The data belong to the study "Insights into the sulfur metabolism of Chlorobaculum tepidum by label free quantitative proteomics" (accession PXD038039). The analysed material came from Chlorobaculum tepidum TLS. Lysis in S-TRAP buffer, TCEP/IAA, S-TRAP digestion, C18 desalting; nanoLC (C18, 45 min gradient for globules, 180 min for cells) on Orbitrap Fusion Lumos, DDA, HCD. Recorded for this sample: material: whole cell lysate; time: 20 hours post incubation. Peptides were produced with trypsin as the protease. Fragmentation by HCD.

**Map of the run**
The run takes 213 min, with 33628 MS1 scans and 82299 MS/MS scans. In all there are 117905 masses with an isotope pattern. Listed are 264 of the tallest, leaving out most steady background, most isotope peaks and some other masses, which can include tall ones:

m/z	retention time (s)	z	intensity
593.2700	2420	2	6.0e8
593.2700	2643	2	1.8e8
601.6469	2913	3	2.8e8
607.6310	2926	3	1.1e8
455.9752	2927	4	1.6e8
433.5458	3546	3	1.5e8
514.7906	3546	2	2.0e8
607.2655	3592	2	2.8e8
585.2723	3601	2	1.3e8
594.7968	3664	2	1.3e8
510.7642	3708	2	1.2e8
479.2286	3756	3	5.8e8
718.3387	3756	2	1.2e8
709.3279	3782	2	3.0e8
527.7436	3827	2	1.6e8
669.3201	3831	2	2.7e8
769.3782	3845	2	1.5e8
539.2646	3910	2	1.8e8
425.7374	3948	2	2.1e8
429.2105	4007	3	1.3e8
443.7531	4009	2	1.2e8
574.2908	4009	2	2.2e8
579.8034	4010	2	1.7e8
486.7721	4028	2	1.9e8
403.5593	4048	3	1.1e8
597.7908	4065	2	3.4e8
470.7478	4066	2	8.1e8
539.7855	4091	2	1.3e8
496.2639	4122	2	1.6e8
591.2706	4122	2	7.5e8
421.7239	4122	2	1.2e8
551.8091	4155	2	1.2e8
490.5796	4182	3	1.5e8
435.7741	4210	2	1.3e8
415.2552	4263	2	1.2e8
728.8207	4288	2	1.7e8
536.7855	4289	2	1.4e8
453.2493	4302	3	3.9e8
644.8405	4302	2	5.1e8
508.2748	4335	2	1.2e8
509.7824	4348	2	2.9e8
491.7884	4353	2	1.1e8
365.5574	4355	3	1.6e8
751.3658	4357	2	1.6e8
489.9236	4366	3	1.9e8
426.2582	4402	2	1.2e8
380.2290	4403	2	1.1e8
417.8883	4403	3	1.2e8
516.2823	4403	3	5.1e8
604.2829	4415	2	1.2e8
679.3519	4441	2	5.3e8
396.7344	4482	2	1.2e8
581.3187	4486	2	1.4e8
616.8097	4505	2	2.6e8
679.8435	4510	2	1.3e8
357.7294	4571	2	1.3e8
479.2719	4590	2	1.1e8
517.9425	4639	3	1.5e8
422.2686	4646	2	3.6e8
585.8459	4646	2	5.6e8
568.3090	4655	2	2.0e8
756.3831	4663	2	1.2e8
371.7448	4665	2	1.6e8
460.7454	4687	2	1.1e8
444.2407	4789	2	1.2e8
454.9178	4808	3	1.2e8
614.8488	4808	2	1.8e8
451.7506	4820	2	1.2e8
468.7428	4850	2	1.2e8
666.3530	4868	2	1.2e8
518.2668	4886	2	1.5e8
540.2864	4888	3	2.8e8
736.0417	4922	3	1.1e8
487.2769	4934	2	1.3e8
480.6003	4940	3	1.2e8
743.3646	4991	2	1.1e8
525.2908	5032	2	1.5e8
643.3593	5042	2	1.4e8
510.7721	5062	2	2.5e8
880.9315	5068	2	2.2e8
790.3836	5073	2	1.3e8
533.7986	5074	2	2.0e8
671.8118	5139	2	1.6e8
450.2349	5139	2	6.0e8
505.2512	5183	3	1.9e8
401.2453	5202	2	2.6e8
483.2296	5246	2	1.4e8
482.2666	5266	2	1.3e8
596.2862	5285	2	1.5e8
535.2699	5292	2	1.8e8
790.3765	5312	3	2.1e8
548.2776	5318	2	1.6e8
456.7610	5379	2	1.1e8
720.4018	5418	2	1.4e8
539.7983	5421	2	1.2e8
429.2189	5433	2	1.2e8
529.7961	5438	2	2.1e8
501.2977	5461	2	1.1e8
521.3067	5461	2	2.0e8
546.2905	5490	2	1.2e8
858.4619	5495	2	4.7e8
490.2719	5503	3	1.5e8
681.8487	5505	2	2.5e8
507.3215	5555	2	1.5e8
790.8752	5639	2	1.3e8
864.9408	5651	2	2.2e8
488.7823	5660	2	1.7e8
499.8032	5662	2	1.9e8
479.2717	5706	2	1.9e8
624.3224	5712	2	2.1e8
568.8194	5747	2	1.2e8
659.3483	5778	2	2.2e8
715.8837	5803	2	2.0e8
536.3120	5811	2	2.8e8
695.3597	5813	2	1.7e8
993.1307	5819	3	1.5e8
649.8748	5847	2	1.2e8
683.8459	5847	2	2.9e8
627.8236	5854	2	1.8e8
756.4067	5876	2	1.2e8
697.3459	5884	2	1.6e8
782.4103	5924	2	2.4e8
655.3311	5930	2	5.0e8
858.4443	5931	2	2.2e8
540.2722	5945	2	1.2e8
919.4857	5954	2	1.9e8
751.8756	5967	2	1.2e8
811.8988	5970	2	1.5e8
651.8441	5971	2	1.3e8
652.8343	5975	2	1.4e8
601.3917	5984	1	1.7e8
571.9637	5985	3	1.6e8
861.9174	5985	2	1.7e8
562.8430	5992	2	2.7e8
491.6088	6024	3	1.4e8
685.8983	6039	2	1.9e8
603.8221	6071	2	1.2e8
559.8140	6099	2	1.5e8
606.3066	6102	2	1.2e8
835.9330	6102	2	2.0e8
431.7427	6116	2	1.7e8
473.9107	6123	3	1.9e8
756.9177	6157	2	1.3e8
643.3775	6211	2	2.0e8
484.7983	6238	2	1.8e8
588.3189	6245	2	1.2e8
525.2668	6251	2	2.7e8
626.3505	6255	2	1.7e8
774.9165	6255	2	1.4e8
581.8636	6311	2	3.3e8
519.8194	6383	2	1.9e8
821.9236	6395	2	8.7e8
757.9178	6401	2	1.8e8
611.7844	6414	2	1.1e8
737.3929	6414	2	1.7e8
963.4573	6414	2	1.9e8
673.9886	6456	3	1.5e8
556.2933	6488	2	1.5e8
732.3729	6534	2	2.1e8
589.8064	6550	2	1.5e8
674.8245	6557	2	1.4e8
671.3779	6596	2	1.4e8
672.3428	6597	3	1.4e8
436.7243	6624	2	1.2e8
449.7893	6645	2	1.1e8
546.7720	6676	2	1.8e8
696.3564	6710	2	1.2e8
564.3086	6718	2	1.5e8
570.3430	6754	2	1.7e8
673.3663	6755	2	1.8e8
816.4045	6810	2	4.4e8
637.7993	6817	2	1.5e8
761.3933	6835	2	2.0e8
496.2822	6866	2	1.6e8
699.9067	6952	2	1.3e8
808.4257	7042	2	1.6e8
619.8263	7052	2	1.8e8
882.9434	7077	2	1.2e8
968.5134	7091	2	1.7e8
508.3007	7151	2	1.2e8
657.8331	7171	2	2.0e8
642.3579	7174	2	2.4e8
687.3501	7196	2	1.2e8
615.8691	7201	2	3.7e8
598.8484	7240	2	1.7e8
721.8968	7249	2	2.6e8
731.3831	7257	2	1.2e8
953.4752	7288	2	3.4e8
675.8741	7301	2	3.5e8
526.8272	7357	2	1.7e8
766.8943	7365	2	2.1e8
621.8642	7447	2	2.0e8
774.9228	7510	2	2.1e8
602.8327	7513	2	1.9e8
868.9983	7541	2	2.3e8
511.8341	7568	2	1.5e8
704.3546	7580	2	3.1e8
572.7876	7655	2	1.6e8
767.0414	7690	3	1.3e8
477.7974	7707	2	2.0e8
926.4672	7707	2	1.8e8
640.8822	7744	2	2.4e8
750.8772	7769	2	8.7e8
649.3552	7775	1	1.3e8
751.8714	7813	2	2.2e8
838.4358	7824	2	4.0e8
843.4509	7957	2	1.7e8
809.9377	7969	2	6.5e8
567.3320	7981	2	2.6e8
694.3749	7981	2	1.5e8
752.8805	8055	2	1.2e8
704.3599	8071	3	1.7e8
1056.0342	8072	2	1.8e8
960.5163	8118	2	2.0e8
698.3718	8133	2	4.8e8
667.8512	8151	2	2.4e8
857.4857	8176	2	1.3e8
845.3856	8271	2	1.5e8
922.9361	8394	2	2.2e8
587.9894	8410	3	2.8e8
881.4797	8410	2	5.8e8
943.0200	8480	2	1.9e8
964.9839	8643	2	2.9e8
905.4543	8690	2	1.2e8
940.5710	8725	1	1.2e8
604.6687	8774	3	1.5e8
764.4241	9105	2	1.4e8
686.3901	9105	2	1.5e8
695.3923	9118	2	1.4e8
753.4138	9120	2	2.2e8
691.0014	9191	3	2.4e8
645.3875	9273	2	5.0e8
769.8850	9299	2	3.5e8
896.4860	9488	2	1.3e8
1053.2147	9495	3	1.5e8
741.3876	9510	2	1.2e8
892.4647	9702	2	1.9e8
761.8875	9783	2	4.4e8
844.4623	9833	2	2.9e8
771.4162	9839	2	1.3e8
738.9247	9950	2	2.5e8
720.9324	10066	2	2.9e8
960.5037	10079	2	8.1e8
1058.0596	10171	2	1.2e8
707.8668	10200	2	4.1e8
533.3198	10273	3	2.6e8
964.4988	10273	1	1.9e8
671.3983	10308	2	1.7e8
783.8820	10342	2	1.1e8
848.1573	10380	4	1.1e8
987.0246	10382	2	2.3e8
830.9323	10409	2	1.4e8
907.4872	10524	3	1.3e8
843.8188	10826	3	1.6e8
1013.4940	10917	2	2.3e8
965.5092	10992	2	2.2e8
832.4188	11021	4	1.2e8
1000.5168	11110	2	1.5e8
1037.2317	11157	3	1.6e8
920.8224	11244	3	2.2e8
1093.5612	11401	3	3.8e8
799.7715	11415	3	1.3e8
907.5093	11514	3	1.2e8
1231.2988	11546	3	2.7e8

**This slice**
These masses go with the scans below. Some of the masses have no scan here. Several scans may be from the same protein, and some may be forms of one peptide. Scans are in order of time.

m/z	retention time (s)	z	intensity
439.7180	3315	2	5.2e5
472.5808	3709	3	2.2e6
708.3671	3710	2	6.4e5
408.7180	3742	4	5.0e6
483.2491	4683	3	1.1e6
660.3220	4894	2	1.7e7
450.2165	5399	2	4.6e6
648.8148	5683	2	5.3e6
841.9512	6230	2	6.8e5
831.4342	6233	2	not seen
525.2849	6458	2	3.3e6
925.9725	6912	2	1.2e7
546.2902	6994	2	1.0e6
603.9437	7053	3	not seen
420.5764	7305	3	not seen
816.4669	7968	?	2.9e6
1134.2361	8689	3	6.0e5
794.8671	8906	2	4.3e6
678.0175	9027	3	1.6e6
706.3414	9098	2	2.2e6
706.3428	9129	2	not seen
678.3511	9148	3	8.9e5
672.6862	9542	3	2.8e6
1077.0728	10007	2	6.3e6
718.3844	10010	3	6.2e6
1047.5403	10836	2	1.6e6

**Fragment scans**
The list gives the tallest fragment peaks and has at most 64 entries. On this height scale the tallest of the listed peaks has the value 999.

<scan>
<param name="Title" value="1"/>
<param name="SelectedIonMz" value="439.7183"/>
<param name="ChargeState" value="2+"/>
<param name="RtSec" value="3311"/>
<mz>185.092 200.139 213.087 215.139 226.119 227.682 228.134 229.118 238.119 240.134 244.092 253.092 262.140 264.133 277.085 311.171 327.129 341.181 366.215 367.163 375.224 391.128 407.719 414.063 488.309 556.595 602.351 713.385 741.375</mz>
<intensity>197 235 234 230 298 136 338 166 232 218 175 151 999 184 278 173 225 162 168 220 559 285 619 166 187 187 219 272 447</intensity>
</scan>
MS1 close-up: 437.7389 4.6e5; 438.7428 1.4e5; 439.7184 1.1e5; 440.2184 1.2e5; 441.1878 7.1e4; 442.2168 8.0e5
Hits: {"M(ox)ENILDK": "very strong, 99%"}
Peak annotations: 213.087 is b_2-CH4SO, 262.140 is y_2, 277.085 is b_2, 327.129 is b_3-CH4SO, 375.224 is y_3, 391.128 is b_3, 407.719 is prec-CH4SO 2+, 488.309 is y_4, 602.351 is y_5, 713.385 is y_6-H2O

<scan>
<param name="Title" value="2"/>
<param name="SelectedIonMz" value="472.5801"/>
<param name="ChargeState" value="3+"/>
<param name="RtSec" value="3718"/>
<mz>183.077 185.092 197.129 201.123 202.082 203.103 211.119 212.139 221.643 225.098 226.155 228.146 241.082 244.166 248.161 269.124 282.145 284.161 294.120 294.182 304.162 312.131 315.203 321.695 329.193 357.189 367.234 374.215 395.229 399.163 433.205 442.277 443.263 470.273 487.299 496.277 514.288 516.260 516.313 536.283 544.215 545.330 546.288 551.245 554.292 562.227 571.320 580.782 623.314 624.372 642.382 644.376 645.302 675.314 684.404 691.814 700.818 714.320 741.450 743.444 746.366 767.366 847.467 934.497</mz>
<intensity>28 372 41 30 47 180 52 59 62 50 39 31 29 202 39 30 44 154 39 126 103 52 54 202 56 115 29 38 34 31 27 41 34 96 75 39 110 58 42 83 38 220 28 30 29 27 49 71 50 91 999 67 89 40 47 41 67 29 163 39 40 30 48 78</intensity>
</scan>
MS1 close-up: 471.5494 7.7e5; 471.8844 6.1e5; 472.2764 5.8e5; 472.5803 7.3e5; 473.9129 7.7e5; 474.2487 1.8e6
Hits: {"GLSSHSYIQQAPK": "strong, 90%"}
Peak annotations: 226.155 is y_2-H2O, 244.166 is y_2, 315.203 is y_3, 443.263 is y_4, 536.283 is y_9 2+, 554.292 is y_5-NH3, 571.320 is y_5, 623.314 is y_11 2+, 684.404 is y_6, 714.320 is b_7-H2O, 847.467 is y_7, 934.497 is y_8
Apparently also in the isolation window: TTVPPSLTK (2+, m/z 472.28): 203.103 is b_2, 248.161 is y_2, 496.277 is b_5, 545.330 is y_5, 642.382 is y_6, 741.450 is y_7

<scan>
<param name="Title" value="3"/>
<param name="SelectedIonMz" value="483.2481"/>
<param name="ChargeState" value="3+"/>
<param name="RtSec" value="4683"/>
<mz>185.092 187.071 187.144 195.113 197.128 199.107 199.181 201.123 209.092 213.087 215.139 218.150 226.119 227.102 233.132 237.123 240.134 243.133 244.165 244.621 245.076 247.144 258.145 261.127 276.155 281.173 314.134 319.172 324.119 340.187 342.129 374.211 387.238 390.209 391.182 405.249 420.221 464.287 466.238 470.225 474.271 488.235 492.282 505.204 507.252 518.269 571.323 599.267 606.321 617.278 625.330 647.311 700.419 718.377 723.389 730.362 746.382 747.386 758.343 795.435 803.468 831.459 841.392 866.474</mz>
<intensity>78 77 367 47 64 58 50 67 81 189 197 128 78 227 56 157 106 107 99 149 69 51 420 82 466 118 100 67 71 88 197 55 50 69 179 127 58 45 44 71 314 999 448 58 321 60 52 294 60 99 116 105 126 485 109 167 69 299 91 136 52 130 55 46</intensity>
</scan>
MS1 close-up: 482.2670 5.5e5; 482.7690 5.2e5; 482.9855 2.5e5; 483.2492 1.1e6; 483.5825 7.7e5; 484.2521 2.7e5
Hits: {"KLYSPELEPDEK": "very strong, 99%"}
Peak annotations: 185.092 is SP internal, 199.107 is PE-CO internal, 209.092 is PE-H2O internal, 213.087 is PD internal, 227.102 is PE internal, 243.133 is EL internal, 244.621 is y_4 2+, 245.076 is DE internal, 258.145 is y_2-H2O, 276.155 is y_2, 314.134 is SPE internal, 324.119 is EPD-H2O internal, 340.187 is PEL internal, 342.129 is EPD internal, 387.238 is b_3-H2O, 391.182 is y_3, 405.249 is b_3, 464.287 is a_4, 470.225 is y_4-H2O, 474.271 is b_4-H2O, 488.235 is y_4, 492.282 is b_4, 571.323 is b_5-H2O, 599.267 is y_5-H2O, 617.278 is y_5, 718.377 is b_6, 730.362 is y_6, 803.468 is a_7, 831.459 is b_7, 841.392 is y_7-H2O
Apparently also in the isolation window: TLLM(ox)M(ox)PHHDNVVSTSGR (4+, m/z 482.48): 215.139 is b_2, 319.172 is y_3, 420.221 is y_4, 507.252 is y_5, 606.321 is y_6

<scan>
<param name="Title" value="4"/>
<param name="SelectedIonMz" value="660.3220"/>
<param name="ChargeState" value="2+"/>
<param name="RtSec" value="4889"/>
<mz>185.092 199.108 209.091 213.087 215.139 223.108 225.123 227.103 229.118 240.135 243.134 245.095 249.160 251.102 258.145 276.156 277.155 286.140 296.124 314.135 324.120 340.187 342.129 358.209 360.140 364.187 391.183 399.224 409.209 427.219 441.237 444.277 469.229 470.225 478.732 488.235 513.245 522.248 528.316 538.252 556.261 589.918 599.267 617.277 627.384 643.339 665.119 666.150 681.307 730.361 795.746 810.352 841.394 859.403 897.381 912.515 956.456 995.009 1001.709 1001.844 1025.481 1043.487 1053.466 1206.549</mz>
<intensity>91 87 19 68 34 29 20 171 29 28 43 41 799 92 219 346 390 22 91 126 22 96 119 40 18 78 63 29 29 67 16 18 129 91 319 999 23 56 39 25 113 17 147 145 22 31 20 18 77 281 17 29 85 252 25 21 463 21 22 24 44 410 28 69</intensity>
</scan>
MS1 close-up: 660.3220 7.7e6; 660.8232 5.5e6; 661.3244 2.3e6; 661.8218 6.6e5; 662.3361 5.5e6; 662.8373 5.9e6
Relative to scan 3, this peptide measures about 128.09 Da lighter. Shared peaks include scan 3's y_2, y_3, y_4, y_5 and y_6. Shifted by that mass: that scan's b_3 to 277.155 (b_2 here), b_4 to 364.187 (b_3 here).
Hits: {"LYSPELEPDEK": "very strong, 99%"}
Peak annotations: 185.092 is SP internal, 199.108 is PE-CO internal, 209.091 is PE-H2O internal, 213.087 is PD internal, 215.139 is EL-CO internal, 223.108 is YS-CO internal, 225.123 is EL-H2O internal, 227.103 is PE internal, 243.134 is EL internal, 249.160 is a_2, 251.102 is YS internal, 258.145 is y_2-H2O, 276.156 is y_2, 277.155 is b_2, 296.124 is SPE-H2O internal, 314.135 is SPE internal, 324.120 is EPD-H2O internal, 340.187 is PEL internal, 342.129 is EPD internal, 364.187 is b_3, 391.183 is y_3, 427.219 is SPEL internal, 469.229 is PELE internal, 470.225 is y_4-H2O, 478.732 is y_8 2+, 488.235 is y_4, 513.245 is y_9-H2O 2+, 522.248 is y_9 2+, 599.267 is y_5-H2O, 617.277 is y_5, 681.307 is PELEPD internal, 730.361 is y_6, 841.394 is y_7-H2O, 859.403 is y_7, 956.456 is y_8, 1025.481 is y_9-H2O, 1043.487 is y_9, 1206.549 is y_10

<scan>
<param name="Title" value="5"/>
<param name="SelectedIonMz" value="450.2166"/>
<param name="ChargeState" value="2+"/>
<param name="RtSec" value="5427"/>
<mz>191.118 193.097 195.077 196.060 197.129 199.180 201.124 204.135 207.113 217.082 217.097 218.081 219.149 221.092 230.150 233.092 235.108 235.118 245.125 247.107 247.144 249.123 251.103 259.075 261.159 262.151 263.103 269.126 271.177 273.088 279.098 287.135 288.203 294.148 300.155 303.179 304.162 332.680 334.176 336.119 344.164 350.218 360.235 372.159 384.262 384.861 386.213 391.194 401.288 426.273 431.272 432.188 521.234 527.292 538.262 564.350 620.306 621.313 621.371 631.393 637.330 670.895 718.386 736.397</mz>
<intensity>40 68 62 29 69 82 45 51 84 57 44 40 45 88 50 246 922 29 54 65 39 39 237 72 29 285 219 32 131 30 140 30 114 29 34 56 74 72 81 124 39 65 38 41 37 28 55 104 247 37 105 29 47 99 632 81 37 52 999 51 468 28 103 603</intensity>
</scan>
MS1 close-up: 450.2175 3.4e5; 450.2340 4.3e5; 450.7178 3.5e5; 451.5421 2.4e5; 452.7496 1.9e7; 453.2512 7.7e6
Hits: {"DFVFESR": "very strong, 98%"}
Peak annotations: 235.108 is a_2, 245.125 is y_2-NH3, 262.151 is y_2, 263.103 is b_2, 334.176 is a_3, 344.164 is b_3-H2O, 391.194 is y_3, 521.234 is y_4-NH3, 538.262 is y_4, 620.306 is y_5-NH3, 637.330 is y_5
Apparently also in the isolation window: YDGYLLR (2+, m/z 450.24): 279.098 is b_2, 288.203 is y_2, 336.119 is b_3, 401.288 is y_3, 564.350 is y_4, 621.371 is y_5, 736.397 is y_6

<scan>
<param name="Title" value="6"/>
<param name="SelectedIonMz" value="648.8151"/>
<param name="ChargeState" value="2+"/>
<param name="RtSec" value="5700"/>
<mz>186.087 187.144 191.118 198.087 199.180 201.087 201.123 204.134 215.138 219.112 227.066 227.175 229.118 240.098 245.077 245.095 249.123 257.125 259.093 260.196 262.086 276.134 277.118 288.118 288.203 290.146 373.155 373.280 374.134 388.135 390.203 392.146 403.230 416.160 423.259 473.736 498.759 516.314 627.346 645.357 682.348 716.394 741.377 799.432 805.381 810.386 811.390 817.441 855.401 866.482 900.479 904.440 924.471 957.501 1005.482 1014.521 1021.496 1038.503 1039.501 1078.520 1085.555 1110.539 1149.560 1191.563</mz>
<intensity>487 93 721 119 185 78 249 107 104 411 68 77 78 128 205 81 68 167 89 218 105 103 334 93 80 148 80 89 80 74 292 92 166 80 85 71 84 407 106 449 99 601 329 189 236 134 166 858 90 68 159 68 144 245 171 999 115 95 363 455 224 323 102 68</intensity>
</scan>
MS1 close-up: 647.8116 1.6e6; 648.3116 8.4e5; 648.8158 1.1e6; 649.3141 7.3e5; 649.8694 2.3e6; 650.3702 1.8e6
Hits: {"FAGGM(ox)TAELLDR": "very strong, 99%"}
Peak annotations: 191.118 is a_2, 219.112 is b_2, 262.086 is GGM(ox) internal, 276.134 is b_3, 290.146 is y_2, 403.230 is y_3, 473.736 is y_8-H2O 2+, 516.314 is y_4, 627.346 is y_5-H2O, 645.357 is y_5, 716.394 is y_6, 799.432 is y_7-H2O, 817.441 is y_7, 900.479 is y_8-CH4SO, 957.501 is y_9-CH4SO, 1014.521 is y_10-CH4SO, 1021.496 is y_9, 1078.520 is y_10, 1085.555 is y_11-CH4SO, 1149.560 is y_11
Apparently also in the isolation window: NAADLEEEYLK (2+, m/z 647.81): 186.087 is b_2, 257.125 is b_3, 260.196 is y_2, 423.259 is y_3, 810.386 is y_6, 1038.503 is y_8

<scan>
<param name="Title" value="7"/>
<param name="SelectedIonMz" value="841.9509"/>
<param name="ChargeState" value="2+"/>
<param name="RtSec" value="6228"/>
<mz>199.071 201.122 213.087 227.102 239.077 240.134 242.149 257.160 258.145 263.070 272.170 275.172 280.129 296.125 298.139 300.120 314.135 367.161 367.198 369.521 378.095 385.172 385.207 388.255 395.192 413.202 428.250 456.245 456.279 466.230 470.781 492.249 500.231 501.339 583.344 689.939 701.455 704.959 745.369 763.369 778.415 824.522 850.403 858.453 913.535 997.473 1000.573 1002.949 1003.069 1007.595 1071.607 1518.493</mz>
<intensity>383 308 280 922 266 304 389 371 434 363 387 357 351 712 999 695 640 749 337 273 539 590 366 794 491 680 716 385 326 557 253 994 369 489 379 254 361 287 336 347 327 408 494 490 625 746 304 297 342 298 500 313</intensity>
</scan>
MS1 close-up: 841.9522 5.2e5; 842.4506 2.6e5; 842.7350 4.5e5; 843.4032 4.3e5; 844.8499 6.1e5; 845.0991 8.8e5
Hits: {"APESVQASPDSLILQK": "very strong, 99%"}
Peak annotations: 257.160 is y_2-H2O, 258.145 is y_2-NH3, 275.172 is y_2, 280.129 is b_3-H2O, 296.125 is PES-H2O internal, 298.139 is b_3, 300.120 is SPD internal, 314.135 is PES internal, 367.161 is b_4-H2O, 385.172 is b_4, 388.255 is y_3, 413.202 is PESV internal, 466.230 is b_5-H2O, 501.339 is y_4, 701.455 is y_6, 913.535 is y_8, 1000.573 is y_9, 1071.607 is y_10
Apparently also in the isolation window: M(ox)DDYM(ox)FSFETNPR (2+, m/z 842.83): 263.070 is b_2, 272.170 is y_2, 378.095 is b_3, 763.369 is y_6, 850.403 is y_7, 997.473 is y_8

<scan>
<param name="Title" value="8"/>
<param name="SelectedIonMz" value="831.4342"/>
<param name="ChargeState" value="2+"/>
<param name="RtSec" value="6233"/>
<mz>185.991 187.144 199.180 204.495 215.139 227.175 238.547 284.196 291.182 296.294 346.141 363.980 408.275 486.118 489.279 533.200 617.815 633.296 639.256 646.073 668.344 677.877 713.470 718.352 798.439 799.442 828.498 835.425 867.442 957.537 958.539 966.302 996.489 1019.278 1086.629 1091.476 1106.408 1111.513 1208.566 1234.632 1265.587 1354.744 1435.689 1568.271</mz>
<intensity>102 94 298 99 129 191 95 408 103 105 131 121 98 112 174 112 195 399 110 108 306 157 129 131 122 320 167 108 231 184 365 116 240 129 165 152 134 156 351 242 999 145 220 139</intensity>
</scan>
Hits: {"LLGIGPDEAQHQLDR": "very strong, 99%"}
Peak annotations: 199.180 is a_2, 227.175 is b_2, 284.196 is b_3, 633.296 is y_11 2+, 668.344 is y_5, 718.352 is y_13 2+, 867.442 is y_7, 996.489 is y_8, 1111.513 is y_9, 1208.566 is y_10, 1265.587 is y_11, 1435.689 is y_13

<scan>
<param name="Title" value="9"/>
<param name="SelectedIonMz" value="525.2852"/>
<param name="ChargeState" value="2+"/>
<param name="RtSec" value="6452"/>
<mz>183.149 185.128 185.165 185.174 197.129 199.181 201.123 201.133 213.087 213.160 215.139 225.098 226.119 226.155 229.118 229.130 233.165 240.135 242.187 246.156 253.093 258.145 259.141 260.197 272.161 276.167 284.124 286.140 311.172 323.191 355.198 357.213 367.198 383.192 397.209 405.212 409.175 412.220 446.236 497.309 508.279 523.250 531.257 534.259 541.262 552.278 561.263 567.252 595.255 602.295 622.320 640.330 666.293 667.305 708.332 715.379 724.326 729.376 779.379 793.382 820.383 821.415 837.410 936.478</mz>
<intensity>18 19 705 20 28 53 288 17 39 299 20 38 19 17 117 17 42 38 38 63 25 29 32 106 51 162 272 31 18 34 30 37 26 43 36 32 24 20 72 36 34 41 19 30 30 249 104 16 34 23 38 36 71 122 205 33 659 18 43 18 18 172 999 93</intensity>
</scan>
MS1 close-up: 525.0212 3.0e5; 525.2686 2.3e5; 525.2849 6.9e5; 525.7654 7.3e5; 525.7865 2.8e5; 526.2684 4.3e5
Hits: {"LVIGDFETR": "very strong, 99%"}
Peak annotations: 185.165 is a_2, 213.160 is b_2, 259.141 is y_2-NH3, 276.167 is y_2, 286.140 is IGD internal, 405.212 is y_3, 552.278 is y_4, 667.305 is y_5, 724.326 is y_6, 820.383 is y_7-NH3, 837.410 is y_7, 936.478 is y_8
Apparently also in the isolation window: DILFDAEAR (2+, m/z 525.27): 229.118 is b_2, 246.156 is y_2, 446.236 is y_4, 561.263 is y_5, 708.332 is y_6, 821.415 is y_7

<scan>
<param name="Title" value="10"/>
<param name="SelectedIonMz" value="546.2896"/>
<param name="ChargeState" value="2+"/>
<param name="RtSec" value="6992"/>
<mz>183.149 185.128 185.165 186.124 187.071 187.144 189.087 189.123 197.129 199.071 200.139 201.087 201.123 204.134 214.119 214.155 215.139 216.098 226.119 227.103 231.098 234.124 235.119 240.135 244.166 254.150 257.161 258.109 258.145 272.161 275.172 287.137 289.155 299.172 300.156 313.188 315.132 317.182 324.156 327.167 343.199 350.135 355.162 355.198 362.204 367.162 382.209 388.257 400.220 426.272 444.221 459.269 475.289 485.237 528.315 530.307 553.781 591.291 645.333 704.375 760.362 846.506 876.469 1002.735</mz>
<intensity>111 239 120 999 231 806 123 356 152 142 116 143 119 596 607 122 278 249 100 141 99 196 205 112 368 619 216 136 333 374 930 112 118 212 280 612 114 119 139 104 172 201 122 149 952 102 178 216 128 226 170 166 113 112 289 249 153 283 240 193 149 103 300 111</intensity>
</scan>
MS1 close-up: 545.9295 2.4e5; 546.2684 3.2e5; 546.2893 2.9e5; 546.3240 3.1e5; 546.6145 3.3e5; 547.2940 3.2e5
Hits: {"NVVLYGEQGL": "very strong, 99%"}
Peak annotations: 186.124 is a_2, 189.123 is y_2, 214.119 is b_2, 299.172 is y_3-H2O, 300.156 is y_3-NH3, 313.188 is b_3, 315.132 is GEQ internal, 317.182 is y_3, 350.135 is YGE internal, 426.272 is b_4, 475.289 is VVLY internal, 485.237 is y_5-H2O

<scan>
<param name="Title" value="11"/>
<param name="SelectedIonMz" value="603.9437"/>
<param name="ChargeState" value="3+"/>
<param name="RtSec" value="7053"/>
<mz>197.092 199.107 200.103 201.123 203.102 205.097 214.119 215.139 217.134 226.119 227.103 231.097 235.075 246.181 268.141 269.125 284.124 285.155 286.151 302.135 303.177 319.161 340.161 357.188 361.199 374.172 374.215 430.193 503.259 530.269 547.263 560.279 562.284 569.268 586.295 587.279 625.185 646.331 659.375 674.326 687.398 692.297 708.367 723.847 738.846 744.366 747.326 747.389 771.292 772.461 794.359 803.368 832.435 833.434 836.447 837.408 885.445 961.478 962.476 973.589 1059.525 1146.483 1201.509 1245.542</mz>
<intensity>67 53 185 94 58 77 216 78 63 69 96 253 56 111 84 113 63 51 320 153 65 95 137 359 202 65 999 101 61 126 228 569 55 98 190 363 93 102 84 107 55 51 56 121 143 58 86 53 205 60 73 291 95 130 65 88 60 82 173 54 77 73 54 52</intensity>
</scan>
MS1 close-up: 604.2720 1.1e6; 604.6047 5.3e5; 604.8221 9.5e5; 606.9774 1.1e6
Hits: {"GFEEEREWTVGEWR": "very strong, 99%"}
Peak annotations: 205.097 is b_2, 361.199 is y_2, 547.263 is y_4, 646.331 is y_5, 674.326 is y_10 2+, 738.846 is y_11 2+, 794.359 is y_12-H2O 2+, 803.368 is y_12 2+, 1146.483 is b_9-H2O

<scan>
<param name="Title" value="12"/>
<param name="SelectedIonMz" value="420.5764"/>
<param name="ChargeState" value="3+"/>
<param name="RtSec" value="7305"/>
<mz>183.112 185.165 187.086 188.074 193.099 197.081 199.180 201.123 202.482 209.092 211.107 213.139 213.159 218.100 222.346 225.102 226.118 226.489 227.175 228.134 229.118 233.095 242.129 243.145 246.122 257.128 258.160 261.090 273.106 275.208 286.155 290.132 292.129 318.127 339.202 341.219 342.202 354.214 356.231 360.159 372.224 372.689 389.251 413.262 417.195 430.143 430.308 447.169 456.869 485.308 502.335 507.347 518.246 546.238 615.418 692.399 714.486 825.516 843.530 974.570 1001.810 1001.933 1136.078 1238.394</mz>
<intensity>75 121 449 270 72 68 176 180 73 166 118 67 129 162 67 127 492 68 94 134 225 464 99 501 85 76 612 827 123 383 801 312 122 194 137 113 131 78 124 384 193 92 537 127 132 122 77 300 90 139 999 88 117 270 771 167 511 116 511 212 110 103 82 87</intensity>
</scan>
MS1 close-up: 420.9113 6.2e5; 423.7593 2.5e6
Hits: {"VWMEVILNKK": "very strong, 99%"}
Peak annotations: 185.165 is VI-CO internal, 199.180 is IL-CO internal, 201.123 is EV-CO internal, 211.107 is EV-H2O internal, 213.159 is VI internal, 227.175 is IL internal, 228.134 is LN internal, 229.118 is EV internal, 233.095 is ME-CO internal, 243.145 is NK internal, 258.160 is a_2, 261.090 is ME internal, 275.208 is y_2, 286.155 is b_2, 290.132 is WM-CO internal, 318.127 is WM internal, 341.219 is ILN internal, 342.202 is EVI internal, 356.231 is LNK internal, 360.159 is MEV internal, 372.224 is y_3-NH3, 389.251 is y_3, 413.262 is y_7-H2O 2+, 417.195 is b_3, 447.169 is WME internal, 485.308 is y_4-NH3, 502.335 is y_4, 518.246 is a_4, 546.238 is b_4, 615.418 is y_5, 714.486 is y_6, 825.516 is y_7-H2O, 843.530 is y_7, 974.570 is y_8

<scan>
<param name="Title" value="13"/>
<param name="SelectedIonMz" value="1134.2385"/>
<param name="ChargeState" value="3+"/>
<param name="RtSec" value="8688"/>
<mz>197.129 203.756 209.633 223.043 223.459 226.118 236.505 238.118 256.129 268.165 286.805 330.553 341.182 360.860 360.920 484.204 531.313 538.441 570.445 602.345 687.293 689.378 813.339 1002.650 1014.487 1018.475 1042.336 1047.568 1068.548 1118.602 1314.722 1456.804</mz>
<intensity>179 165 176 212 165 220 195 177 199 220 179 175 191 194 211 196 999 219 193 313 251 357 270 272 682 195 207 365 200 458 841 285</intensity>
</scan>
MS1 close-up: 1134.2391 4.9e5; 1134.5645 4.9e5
Hits: {"QFAPDGVDALPSAGSSAESGVAAPVASSALSAPLSSK at M+1": "weak, 60%"}
Peak annotations: 197.129 is PV internal, 238.118 is PSA-H2O internal, 256.129 is PSA internal, 268.165 is APV internal, 484.204 is PDGVD internal, 531.313 is y_5, 602.345 is y_6, 689.378 is y_7, 813.339 is b_8-NH3, 1014.487 is b_10, 1047.568 is y_11, 1118.602 is y_12, 1314.722 is y_14, 1456.804 is y_16

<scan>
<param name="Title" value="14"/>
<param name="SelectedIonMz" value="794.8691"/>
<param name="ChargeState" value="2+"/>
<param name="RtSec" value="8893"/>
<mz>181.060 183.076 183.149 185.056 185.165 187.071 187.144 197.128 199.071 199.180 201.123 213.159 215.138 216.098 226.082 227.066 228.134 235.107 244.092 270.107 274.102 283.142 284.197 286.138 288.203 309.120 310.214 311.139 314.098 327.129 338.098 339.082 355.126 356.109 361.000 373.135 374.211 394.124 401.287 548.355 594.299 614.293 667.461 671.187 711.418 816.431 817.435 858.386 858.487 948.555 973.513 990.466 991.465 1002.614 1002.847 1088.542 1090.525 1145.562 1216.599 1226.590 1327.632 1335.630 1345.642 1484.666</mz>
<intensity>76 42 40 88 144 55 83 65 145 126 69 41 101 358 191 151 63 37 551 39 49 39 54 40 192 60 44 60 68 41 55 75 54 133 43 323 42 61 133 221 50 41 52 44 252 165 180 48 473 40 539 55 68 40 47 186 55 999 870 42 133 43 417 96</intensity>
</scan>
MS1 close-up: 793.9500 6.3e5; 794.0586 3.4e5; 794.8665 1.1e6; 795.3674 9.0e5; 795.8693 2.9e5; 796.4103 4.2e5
Hits: {"NEEAGDDFYFLIR": "very strong, 99%"}
Peak annotations: 216.098 is a_2, 226.082 is b_2-H2O, 227.066 is b_2-NH3, 244.092 is b_2, 283.142 is FY-CO internal, 288.203 is y_2, 311.139 is FY internal, 355.126 is b_3-H2O, 356.109 is b_3-NH3, 373.135 is b_3, 401.287 is y_3, 548.355 is y_4, 711.418 is y_5, 858.487 is y_6, 973.513 is y_7, 1088.542 is y_8, 1145.562 is y_9, 1216.599 is y_10, 1327.632 is y_11-H2O, 1345.642 is y_11

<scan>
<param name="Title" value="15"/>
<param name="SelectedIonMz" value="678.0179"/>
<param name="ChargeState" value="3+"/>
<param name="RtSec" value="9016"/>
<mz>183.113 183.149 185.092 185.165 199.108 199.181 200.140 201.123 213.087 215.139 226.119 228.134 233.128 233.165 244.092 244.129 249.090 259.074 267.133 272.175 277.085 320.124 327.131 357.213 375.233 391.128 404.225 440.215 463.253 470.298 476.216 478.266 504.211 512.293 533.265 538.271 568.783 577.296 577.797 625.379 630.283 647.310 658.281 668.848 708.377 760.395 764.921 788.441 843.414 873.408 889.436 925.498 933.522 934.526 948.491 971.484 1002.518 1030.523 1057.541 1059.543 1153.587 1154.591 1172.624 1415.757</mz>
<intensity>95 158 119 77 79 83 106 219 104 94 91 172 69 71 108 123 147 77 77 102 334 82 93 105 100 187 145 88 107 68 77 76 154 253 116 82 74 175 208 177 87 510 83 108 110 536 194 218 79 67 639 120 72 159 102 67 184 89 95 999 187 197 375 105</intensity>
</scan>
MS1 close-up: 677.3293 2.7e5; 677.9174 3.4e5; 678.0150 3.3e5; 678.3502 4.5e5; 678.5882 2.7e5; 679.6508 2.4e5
Relative to scan 1, the neutral mass is about 1153.61 Da heavier. The peaks in common include scan 1's b_2 and b_3. Shifted by that mass: scan 1's y_2 to 1415.757 (y_12 here).
Hits: {"M(ox)ENILDKLGIELNEQTR": "very strong, 99%"}
Peak annotations: 200.140 is NI-CO internal, 213.087 is b_2-CH4SO, 228.134 is NI internal, 244.092 is EN internal, 244.129 is DK internal, 249.090 is a_2, 259.074 is b_2-H2O, 277.085 is b_2, 327.131 is b_3-CH4SO, 357.213 is LDK internal, 391.128 is b_3, 404.225 is y_3, 440.215 is b_4-CH4SO, 470.298 is ILDK internal, 476.216 is a_4, 504.211 is b_4, 533.265 is y_4, 630.283 is y_5-NH3, 647.310 is y_5, 708.377 is y_12 2+, 760.395 is y_6, 764.921 is y_13 2+, 889.436 is y_7, 1002.518 is y_8, 1030.523 is b_9, 1059.543 is y_9, 1172.624 is y_10, 1415.757 is y_12

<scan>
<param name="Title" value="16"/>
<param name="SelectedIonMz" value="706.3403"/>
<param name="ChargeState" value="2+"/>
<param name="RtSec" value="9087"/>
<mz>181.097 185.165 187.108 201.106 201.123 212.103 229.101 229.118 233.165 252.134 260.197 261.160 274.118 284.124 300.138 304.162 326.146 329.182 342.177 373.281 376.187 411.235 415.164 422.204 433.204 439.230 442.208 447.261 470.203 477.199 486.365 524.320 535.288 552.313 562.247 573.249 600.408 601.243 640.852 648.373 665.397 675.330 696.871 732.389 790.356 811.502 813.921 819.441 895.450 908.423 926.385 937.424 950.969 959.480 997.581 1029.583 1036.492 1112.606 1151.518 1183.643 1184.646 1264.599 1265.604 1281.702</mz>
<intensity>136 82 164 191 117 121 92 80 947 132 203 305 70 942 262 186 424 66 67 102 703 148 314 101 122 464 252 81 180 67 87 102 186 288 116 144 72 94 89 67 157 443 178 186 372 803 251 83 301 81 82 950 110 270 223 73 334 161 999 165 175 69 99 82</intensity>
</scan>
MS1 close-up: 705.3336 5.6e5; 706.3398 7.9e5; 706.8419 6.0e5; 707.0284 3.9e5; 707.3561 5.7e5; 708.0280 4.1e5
Hits: {"FLDVFDIEEER": "very strong, 99%"}
Peak annotations: 233.165 is a_2, 261.160 is b_2, 304.162 is y_2, 376.187 is b_3, 433.204 is y_3, 477.199 is DVFD internal, 562.247 is y_4, 675.330 is y_5, 790.356 is y_6, 937.424 is y_7, 1036.492 is y_8, 1151.518 is y_9, 1264.599 is y_10, 1265.604 is y_10 isotope

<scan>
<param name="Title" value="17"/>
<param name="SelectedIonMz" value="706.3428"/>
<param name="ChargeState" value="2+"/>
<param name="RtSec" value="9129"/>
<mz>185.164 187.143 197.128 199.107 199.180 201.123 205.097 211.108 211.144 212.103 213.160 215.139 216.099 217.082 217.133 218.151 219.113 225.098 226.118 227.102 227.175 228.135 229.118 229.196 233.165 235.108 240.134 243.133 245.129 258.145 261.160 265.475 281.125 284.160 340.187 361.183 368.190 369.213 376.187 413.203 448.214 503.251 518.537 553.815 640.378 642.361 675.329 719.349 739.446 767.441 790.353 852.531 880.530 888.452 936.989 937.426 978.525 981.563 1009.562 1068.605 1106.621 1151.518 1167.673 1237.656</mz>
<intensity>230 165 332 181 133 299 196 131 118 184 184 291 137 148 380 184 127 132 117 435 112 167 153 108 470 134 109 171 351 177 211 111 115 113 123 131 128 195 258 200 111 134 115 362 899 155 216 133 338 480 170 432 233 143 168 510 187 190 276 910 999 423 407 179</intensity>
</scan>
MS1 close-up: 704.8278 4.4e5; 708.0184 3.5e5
The same precursor as scan 16. The peaks in common include scan 16's b_2, b_3, y_5, y_6, y_7 and y_9.
Hits: {"FLDVFDIEEER": "very strong, 99%"}
Peak annotations: 233.165 is a_2, 261.160 is b_2, 376.187 is b_3, 675.329 is y_5, 790.353 is y_6, 937.426 is y_7, 1151.518 is y_9

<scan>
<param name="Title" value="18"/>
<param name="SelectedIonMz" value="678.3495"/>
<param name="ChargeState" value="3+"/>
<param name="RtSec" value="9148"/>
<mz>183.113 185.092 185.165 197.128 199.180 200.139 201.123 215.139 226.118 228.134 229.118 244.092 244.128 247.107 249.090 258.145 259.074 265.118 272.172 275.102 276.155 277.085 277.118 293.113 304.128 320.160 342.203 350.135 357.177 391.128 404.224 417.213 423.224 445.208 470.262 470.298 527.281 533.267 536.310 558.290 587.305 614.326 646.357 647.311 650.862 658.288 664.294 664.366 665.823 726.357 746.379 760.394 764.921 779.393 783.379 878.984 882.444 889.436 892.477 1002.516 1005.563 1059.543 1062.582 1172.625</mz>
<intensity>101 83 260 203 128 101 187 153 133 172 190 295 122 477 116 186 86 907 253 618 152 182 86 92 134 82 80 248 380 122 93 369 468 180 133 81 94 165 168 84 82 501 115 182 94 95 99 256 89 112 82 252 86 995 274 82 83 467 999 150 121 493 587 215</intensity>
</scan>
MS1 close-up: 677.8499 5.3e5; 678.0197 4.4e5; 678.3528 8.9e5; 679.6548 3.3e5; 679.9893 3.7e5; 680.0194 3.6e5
Hits: {"M(ox)ENILDKLGIELNEQTR at M+1": "very strong, 98%"}
Peak annotations: 249.090 is a_2, 259.074 is b_2-H2O, 277.085 is b_2, 391.128 is b_3, 404.224 is y_3, 533.267 is y_4, 647.311 is y_5, 650.862 is y_11 2+, 760.394 is y_6, 764.921 is y_13 2+, 889.436 is y_7, 1002.516 is y_8, 1059.543 is y_9, 1172.625 is y_10

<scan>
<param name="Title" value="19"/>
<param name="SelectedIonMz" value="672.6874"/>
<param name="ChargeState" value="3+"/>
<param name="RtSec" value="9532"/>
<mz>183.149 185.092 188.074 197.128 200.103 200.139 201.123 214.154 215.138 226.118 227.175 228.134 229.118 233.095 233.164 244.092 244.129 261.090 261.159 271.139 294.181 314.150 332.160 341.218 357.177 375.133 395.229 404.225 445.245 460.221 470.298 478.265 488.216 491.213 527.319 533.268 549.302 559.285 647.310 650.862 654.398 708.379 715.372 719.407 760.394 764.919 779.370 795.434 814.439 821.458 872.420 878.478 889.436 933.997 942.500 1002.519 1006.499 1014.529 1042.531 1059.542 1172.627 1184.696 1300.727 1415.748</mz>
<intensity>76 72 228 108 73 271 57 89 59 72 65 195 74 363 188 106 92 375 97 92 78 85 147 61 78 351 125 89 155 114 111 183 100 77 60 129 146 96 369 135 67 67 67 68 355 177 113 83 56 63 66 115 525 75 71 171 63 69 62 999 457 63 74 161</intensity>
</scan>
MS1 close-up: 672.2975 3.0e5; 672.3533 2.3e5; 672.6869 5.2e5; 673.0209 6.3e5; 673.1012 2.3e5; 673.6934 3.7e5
Compared with scan 15, this peptide measures about 15.99 Da lighter. Recurring here: that scan's y_6, y_7, y_8, y_9, y_10, y_12, y_12 2+ and y_13 2+. Shifted by that mass: scan 15's b_2 to 261.090, b_3 to 375.133, b_4 to 488.216, b_9 to 1014.529.
Hits: {"MENILDKLGIELNEQTR": "very strong, 99%"}
Peak annotations: 200.139 is NI-CO internal, 201.123 is LD-CO internal, 227.175 is IL internal, 228.134 is NI internal, 229.118 is LD internal, 233.095 is a_2, 244.092 is EN internal, 244.129 is DK internal, 261.090 is b_2, 341.218 is NIL internal, 357.177 is ENI internal, 375.133 is b_3, 404.225 is y_3, 460.221 is a_4, 470.298 is ILDK internal, 488.216 is b_4, 533.268 is y_4, 647.310 is y_5, 650.862 is y_11 2+, 708.379 is y_12 2+, 760.394 is y_6, 764.919 is y_13 2+, 821.458 is y_14 2+, 878.478 is y_15 2+, 889.436 is y_7, 933.997 is y_16-H2O 2+, 1002.519 is y_8, 1014.529 is b_9, 1059.542 is y_9, 1172.627 is y_10, 1300.727 is y_11, 1415.748 is y_12

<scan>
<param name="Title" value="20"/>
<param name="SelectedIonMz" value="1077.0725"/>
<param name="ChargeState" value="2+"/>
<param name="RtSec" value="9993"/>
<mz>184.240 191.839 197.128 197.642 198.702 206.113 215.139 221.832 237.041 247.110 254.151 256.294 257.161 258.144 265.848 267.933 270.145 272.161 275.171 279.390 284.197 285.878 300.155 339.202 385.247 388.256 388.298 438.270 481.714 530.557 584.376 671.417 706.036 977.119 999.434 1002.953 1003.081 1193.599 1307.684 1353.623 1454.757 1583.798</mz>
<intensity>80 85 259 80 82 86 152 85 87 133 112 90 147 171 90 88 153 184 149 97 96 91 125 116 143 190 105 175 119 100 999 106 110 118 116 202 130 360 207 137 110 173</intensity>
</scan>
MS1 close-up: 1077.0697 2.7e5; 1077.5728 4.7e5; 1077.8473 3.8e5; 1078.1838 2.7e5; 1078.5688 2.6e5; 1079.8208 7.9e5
Hits: {"LGLTSVEFISEYTEPVIQK": "strong, 90%"}
Peak annotations: 254.151 is GLT-H2O internal, 257.161 is y_2-H2O, 258.144 is y_2-NH3, 272.161 is GLT internal, 275.171 is y_2, 284.197 is b_3, 385.247 is b_4, 388.256 is y_3, 438.270 is PVIQ internal, 584.376 is y_5, 1193.599 is y_10

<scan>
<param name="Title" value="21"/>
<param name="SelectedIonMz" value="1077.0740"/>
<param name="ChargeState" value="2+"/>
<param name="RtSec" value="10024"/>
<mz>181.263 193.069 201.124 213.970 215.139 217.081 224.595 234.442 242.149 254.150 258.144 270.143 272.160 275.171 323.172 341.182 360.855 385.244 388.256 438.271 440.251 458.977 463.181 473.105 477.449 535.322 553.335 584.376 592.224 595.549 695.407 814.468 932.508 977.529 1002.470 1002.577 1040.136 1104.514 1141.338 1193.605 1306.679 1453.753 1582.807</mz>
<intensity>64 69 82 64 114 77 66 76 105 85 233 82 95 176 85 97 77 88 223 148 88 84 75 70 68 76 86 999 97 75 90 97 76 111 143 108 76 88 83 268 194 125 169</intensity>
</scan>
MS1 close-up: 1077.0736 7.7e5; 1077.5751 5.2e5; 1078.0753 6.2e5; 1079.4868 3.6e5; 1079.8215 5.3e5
Same precursor as scan 20. Recurring here: that scan's b_4, y_2, y_3, y_5 and y_10.
Hits: {"LGLTSVEFISEYTEPVIQK": "strong, 95%"}
Peak annotations: 201.124 is IS internal, 215.139 is LT internal, 217.081 is SE internal, 242.149 is IQ internal, 254.150 is GLT-H2O internal, 258.144 is y_2-NH3, 272.160 is GLT internal, 275.171 is y_2, 385.244 is b_4, 388.256 is y_3, 438.271 is PVIQ internal, 553.335 is b_6-H2O, 584.376 is y_5, 695.407 is y_6-H2O, 814.468 is y_7, 977.529 is y_8, 1193.605 is y_10, 1306.679 is y_11, 1453.753 is y_12, 1582.807 is y_13

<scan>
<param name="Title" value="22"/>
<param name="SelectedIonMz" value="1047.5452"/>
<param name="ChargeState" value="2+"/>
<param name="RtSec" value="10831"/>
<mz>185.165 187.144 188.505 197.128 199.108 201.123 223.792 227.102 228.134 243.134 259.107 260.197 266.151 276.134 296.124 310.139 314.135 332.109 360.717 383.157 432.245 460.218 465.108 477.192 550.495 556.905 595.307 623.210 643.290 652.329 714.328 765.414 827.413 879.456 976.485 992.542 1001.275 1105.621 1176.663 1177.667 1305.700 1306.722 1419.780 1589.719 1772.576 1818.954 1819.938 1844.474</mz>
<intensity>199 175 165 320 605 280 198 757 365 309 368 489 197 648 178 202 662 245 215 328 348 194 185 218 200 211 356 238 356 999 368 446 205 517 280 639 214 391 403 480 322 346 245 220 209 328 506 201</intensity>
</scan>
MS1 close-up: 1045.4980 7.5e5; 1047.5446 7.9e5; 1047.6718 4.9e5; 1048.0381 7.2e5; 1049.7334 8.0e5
Hits: {"FQPESSLEALLNIGYGDLK": "very strong, 99%"}
Peak annotations: 259.107 is b_2-NH3, 260.197 is y_2, 276.134 is b_2, 296.124 is PES-H2O internal, 314.135 is PES internal, 432.245 is y_4, 595.307 is y_5, 643.290 is PESSLE internal, 652.329 is y_6, 765.414 is y_7, 879.456 is y_8, 992.542 is y_9, 1105.621 is y_10, 1176.663 is y_11, 1177.667 is y_11 isotope, 1305.700 is y_12, 1818.954 is y_17

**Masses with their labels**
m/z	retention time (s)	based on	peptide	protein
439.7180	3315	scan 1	M(ox)ENILDK	Lipoprotein, putative (Q8KE20)
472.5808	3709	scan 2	GLSSHSYIQQAPK	SPOR domain-containing protein (Q8KBG0)
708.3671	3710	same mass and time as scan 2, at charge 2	GLSSHSYIQQAPK	SPOR domain-containing protein (Q8KBG0)
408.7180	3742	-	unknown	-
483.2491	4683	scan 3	KLYSPELEPDEK	Lipoprotein, putative (Q8KE20)
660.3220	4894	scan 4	LYSPELEPDEK	Lipoprotein, putative (Q8KE20)
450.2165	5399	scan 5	DFVFESR	Lipoprotein, putative (Q8KE20)
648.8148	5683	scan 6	FAGGM(ox)TAELLDR	SPOR domain-containing protein (Q8KBG0)
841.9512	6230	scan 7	APESVQASPDSLILQK	SPOR domain-containing protein (Q8KBG0)
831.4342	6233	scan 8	LLGIGPDEAQHQLDR	SPOR domain-containing protein (Q8KBG0)
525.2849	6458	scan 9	LVIGDFETR	SPOR domain-containing protein (Q8KBG0)
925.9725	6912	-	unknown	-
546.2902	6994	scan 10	NVVLYGEQGL	SPOR domain-containing protein (Q8KBG0)
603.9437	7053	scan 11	GFEEEREWTVGEWR	Lipoprotein, putative (Q8KE20)
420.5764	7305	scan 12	VWMEVILNKK	Lipoprotein, putative (Q8KE20)
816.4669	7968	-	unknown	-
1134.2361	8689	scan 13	QFAPDGVDALPSAGSSAESGVAAPVASSALSAPLSSK at M+1 (uncertain)	SPOR domain-containing protein (Q8KBG0), if the peptide is right
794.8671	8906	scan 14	NEEAGDDFYFLIR	Lipoprotein, putative (Q8KE20)
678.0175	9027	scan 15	M(ox)ENILDKLGIELNEQTR	Lipoprotein, putative (Q8KE20)
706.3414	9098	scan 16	FLDVFDIEEER	Lipoprotein, putative (Q8KE20)
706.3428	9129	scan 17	FLDVFDIEEER	Lipoprotein, putative (Q8KE20)
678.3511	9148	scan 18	M(ox)ENILDKLGIELNEQTR at M+1	Lipoprotein, putative (Q8KE20)
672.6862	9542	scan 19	MENILDKLGIELNEQTR	Lipoprotein, putative (Q8KE20)
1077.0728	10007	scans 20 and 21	LGLTSVEFISEYTEPVIQK	Lipoprotein, putative (Q8KE20)
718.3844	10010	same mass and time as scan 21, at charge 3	LGLTSVEFISEYTEPVIQK	Lipoprotein, putative (Q8KE20)
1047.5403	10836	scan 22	FQPESSLEALLNIGYGDLK	SPOR domain-containing protein (Q8KBG0)

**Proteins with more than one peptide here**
- Scans 1, 3, 4, 5, 11, 12, 14, 15, 16, 17, 18, 19, 20 and 21: 10 peptides of Lipoprotein, putative (CT0872, Q8KE20). These scans cover residues 1-17, 58-76, 123-135, 141-154, 168-188 and 205-222 of its 256 residues.
- Scans 2, 6, 7, 8, 9, 10 and 22: 7 peptides of SPOR domain-containing protein (CT1827, Q8KBG0). These scans cover residues 57-83, 184-202, 284-299, 344-352 and 365-387 of its 387 residues. Scan 13 may belong here too.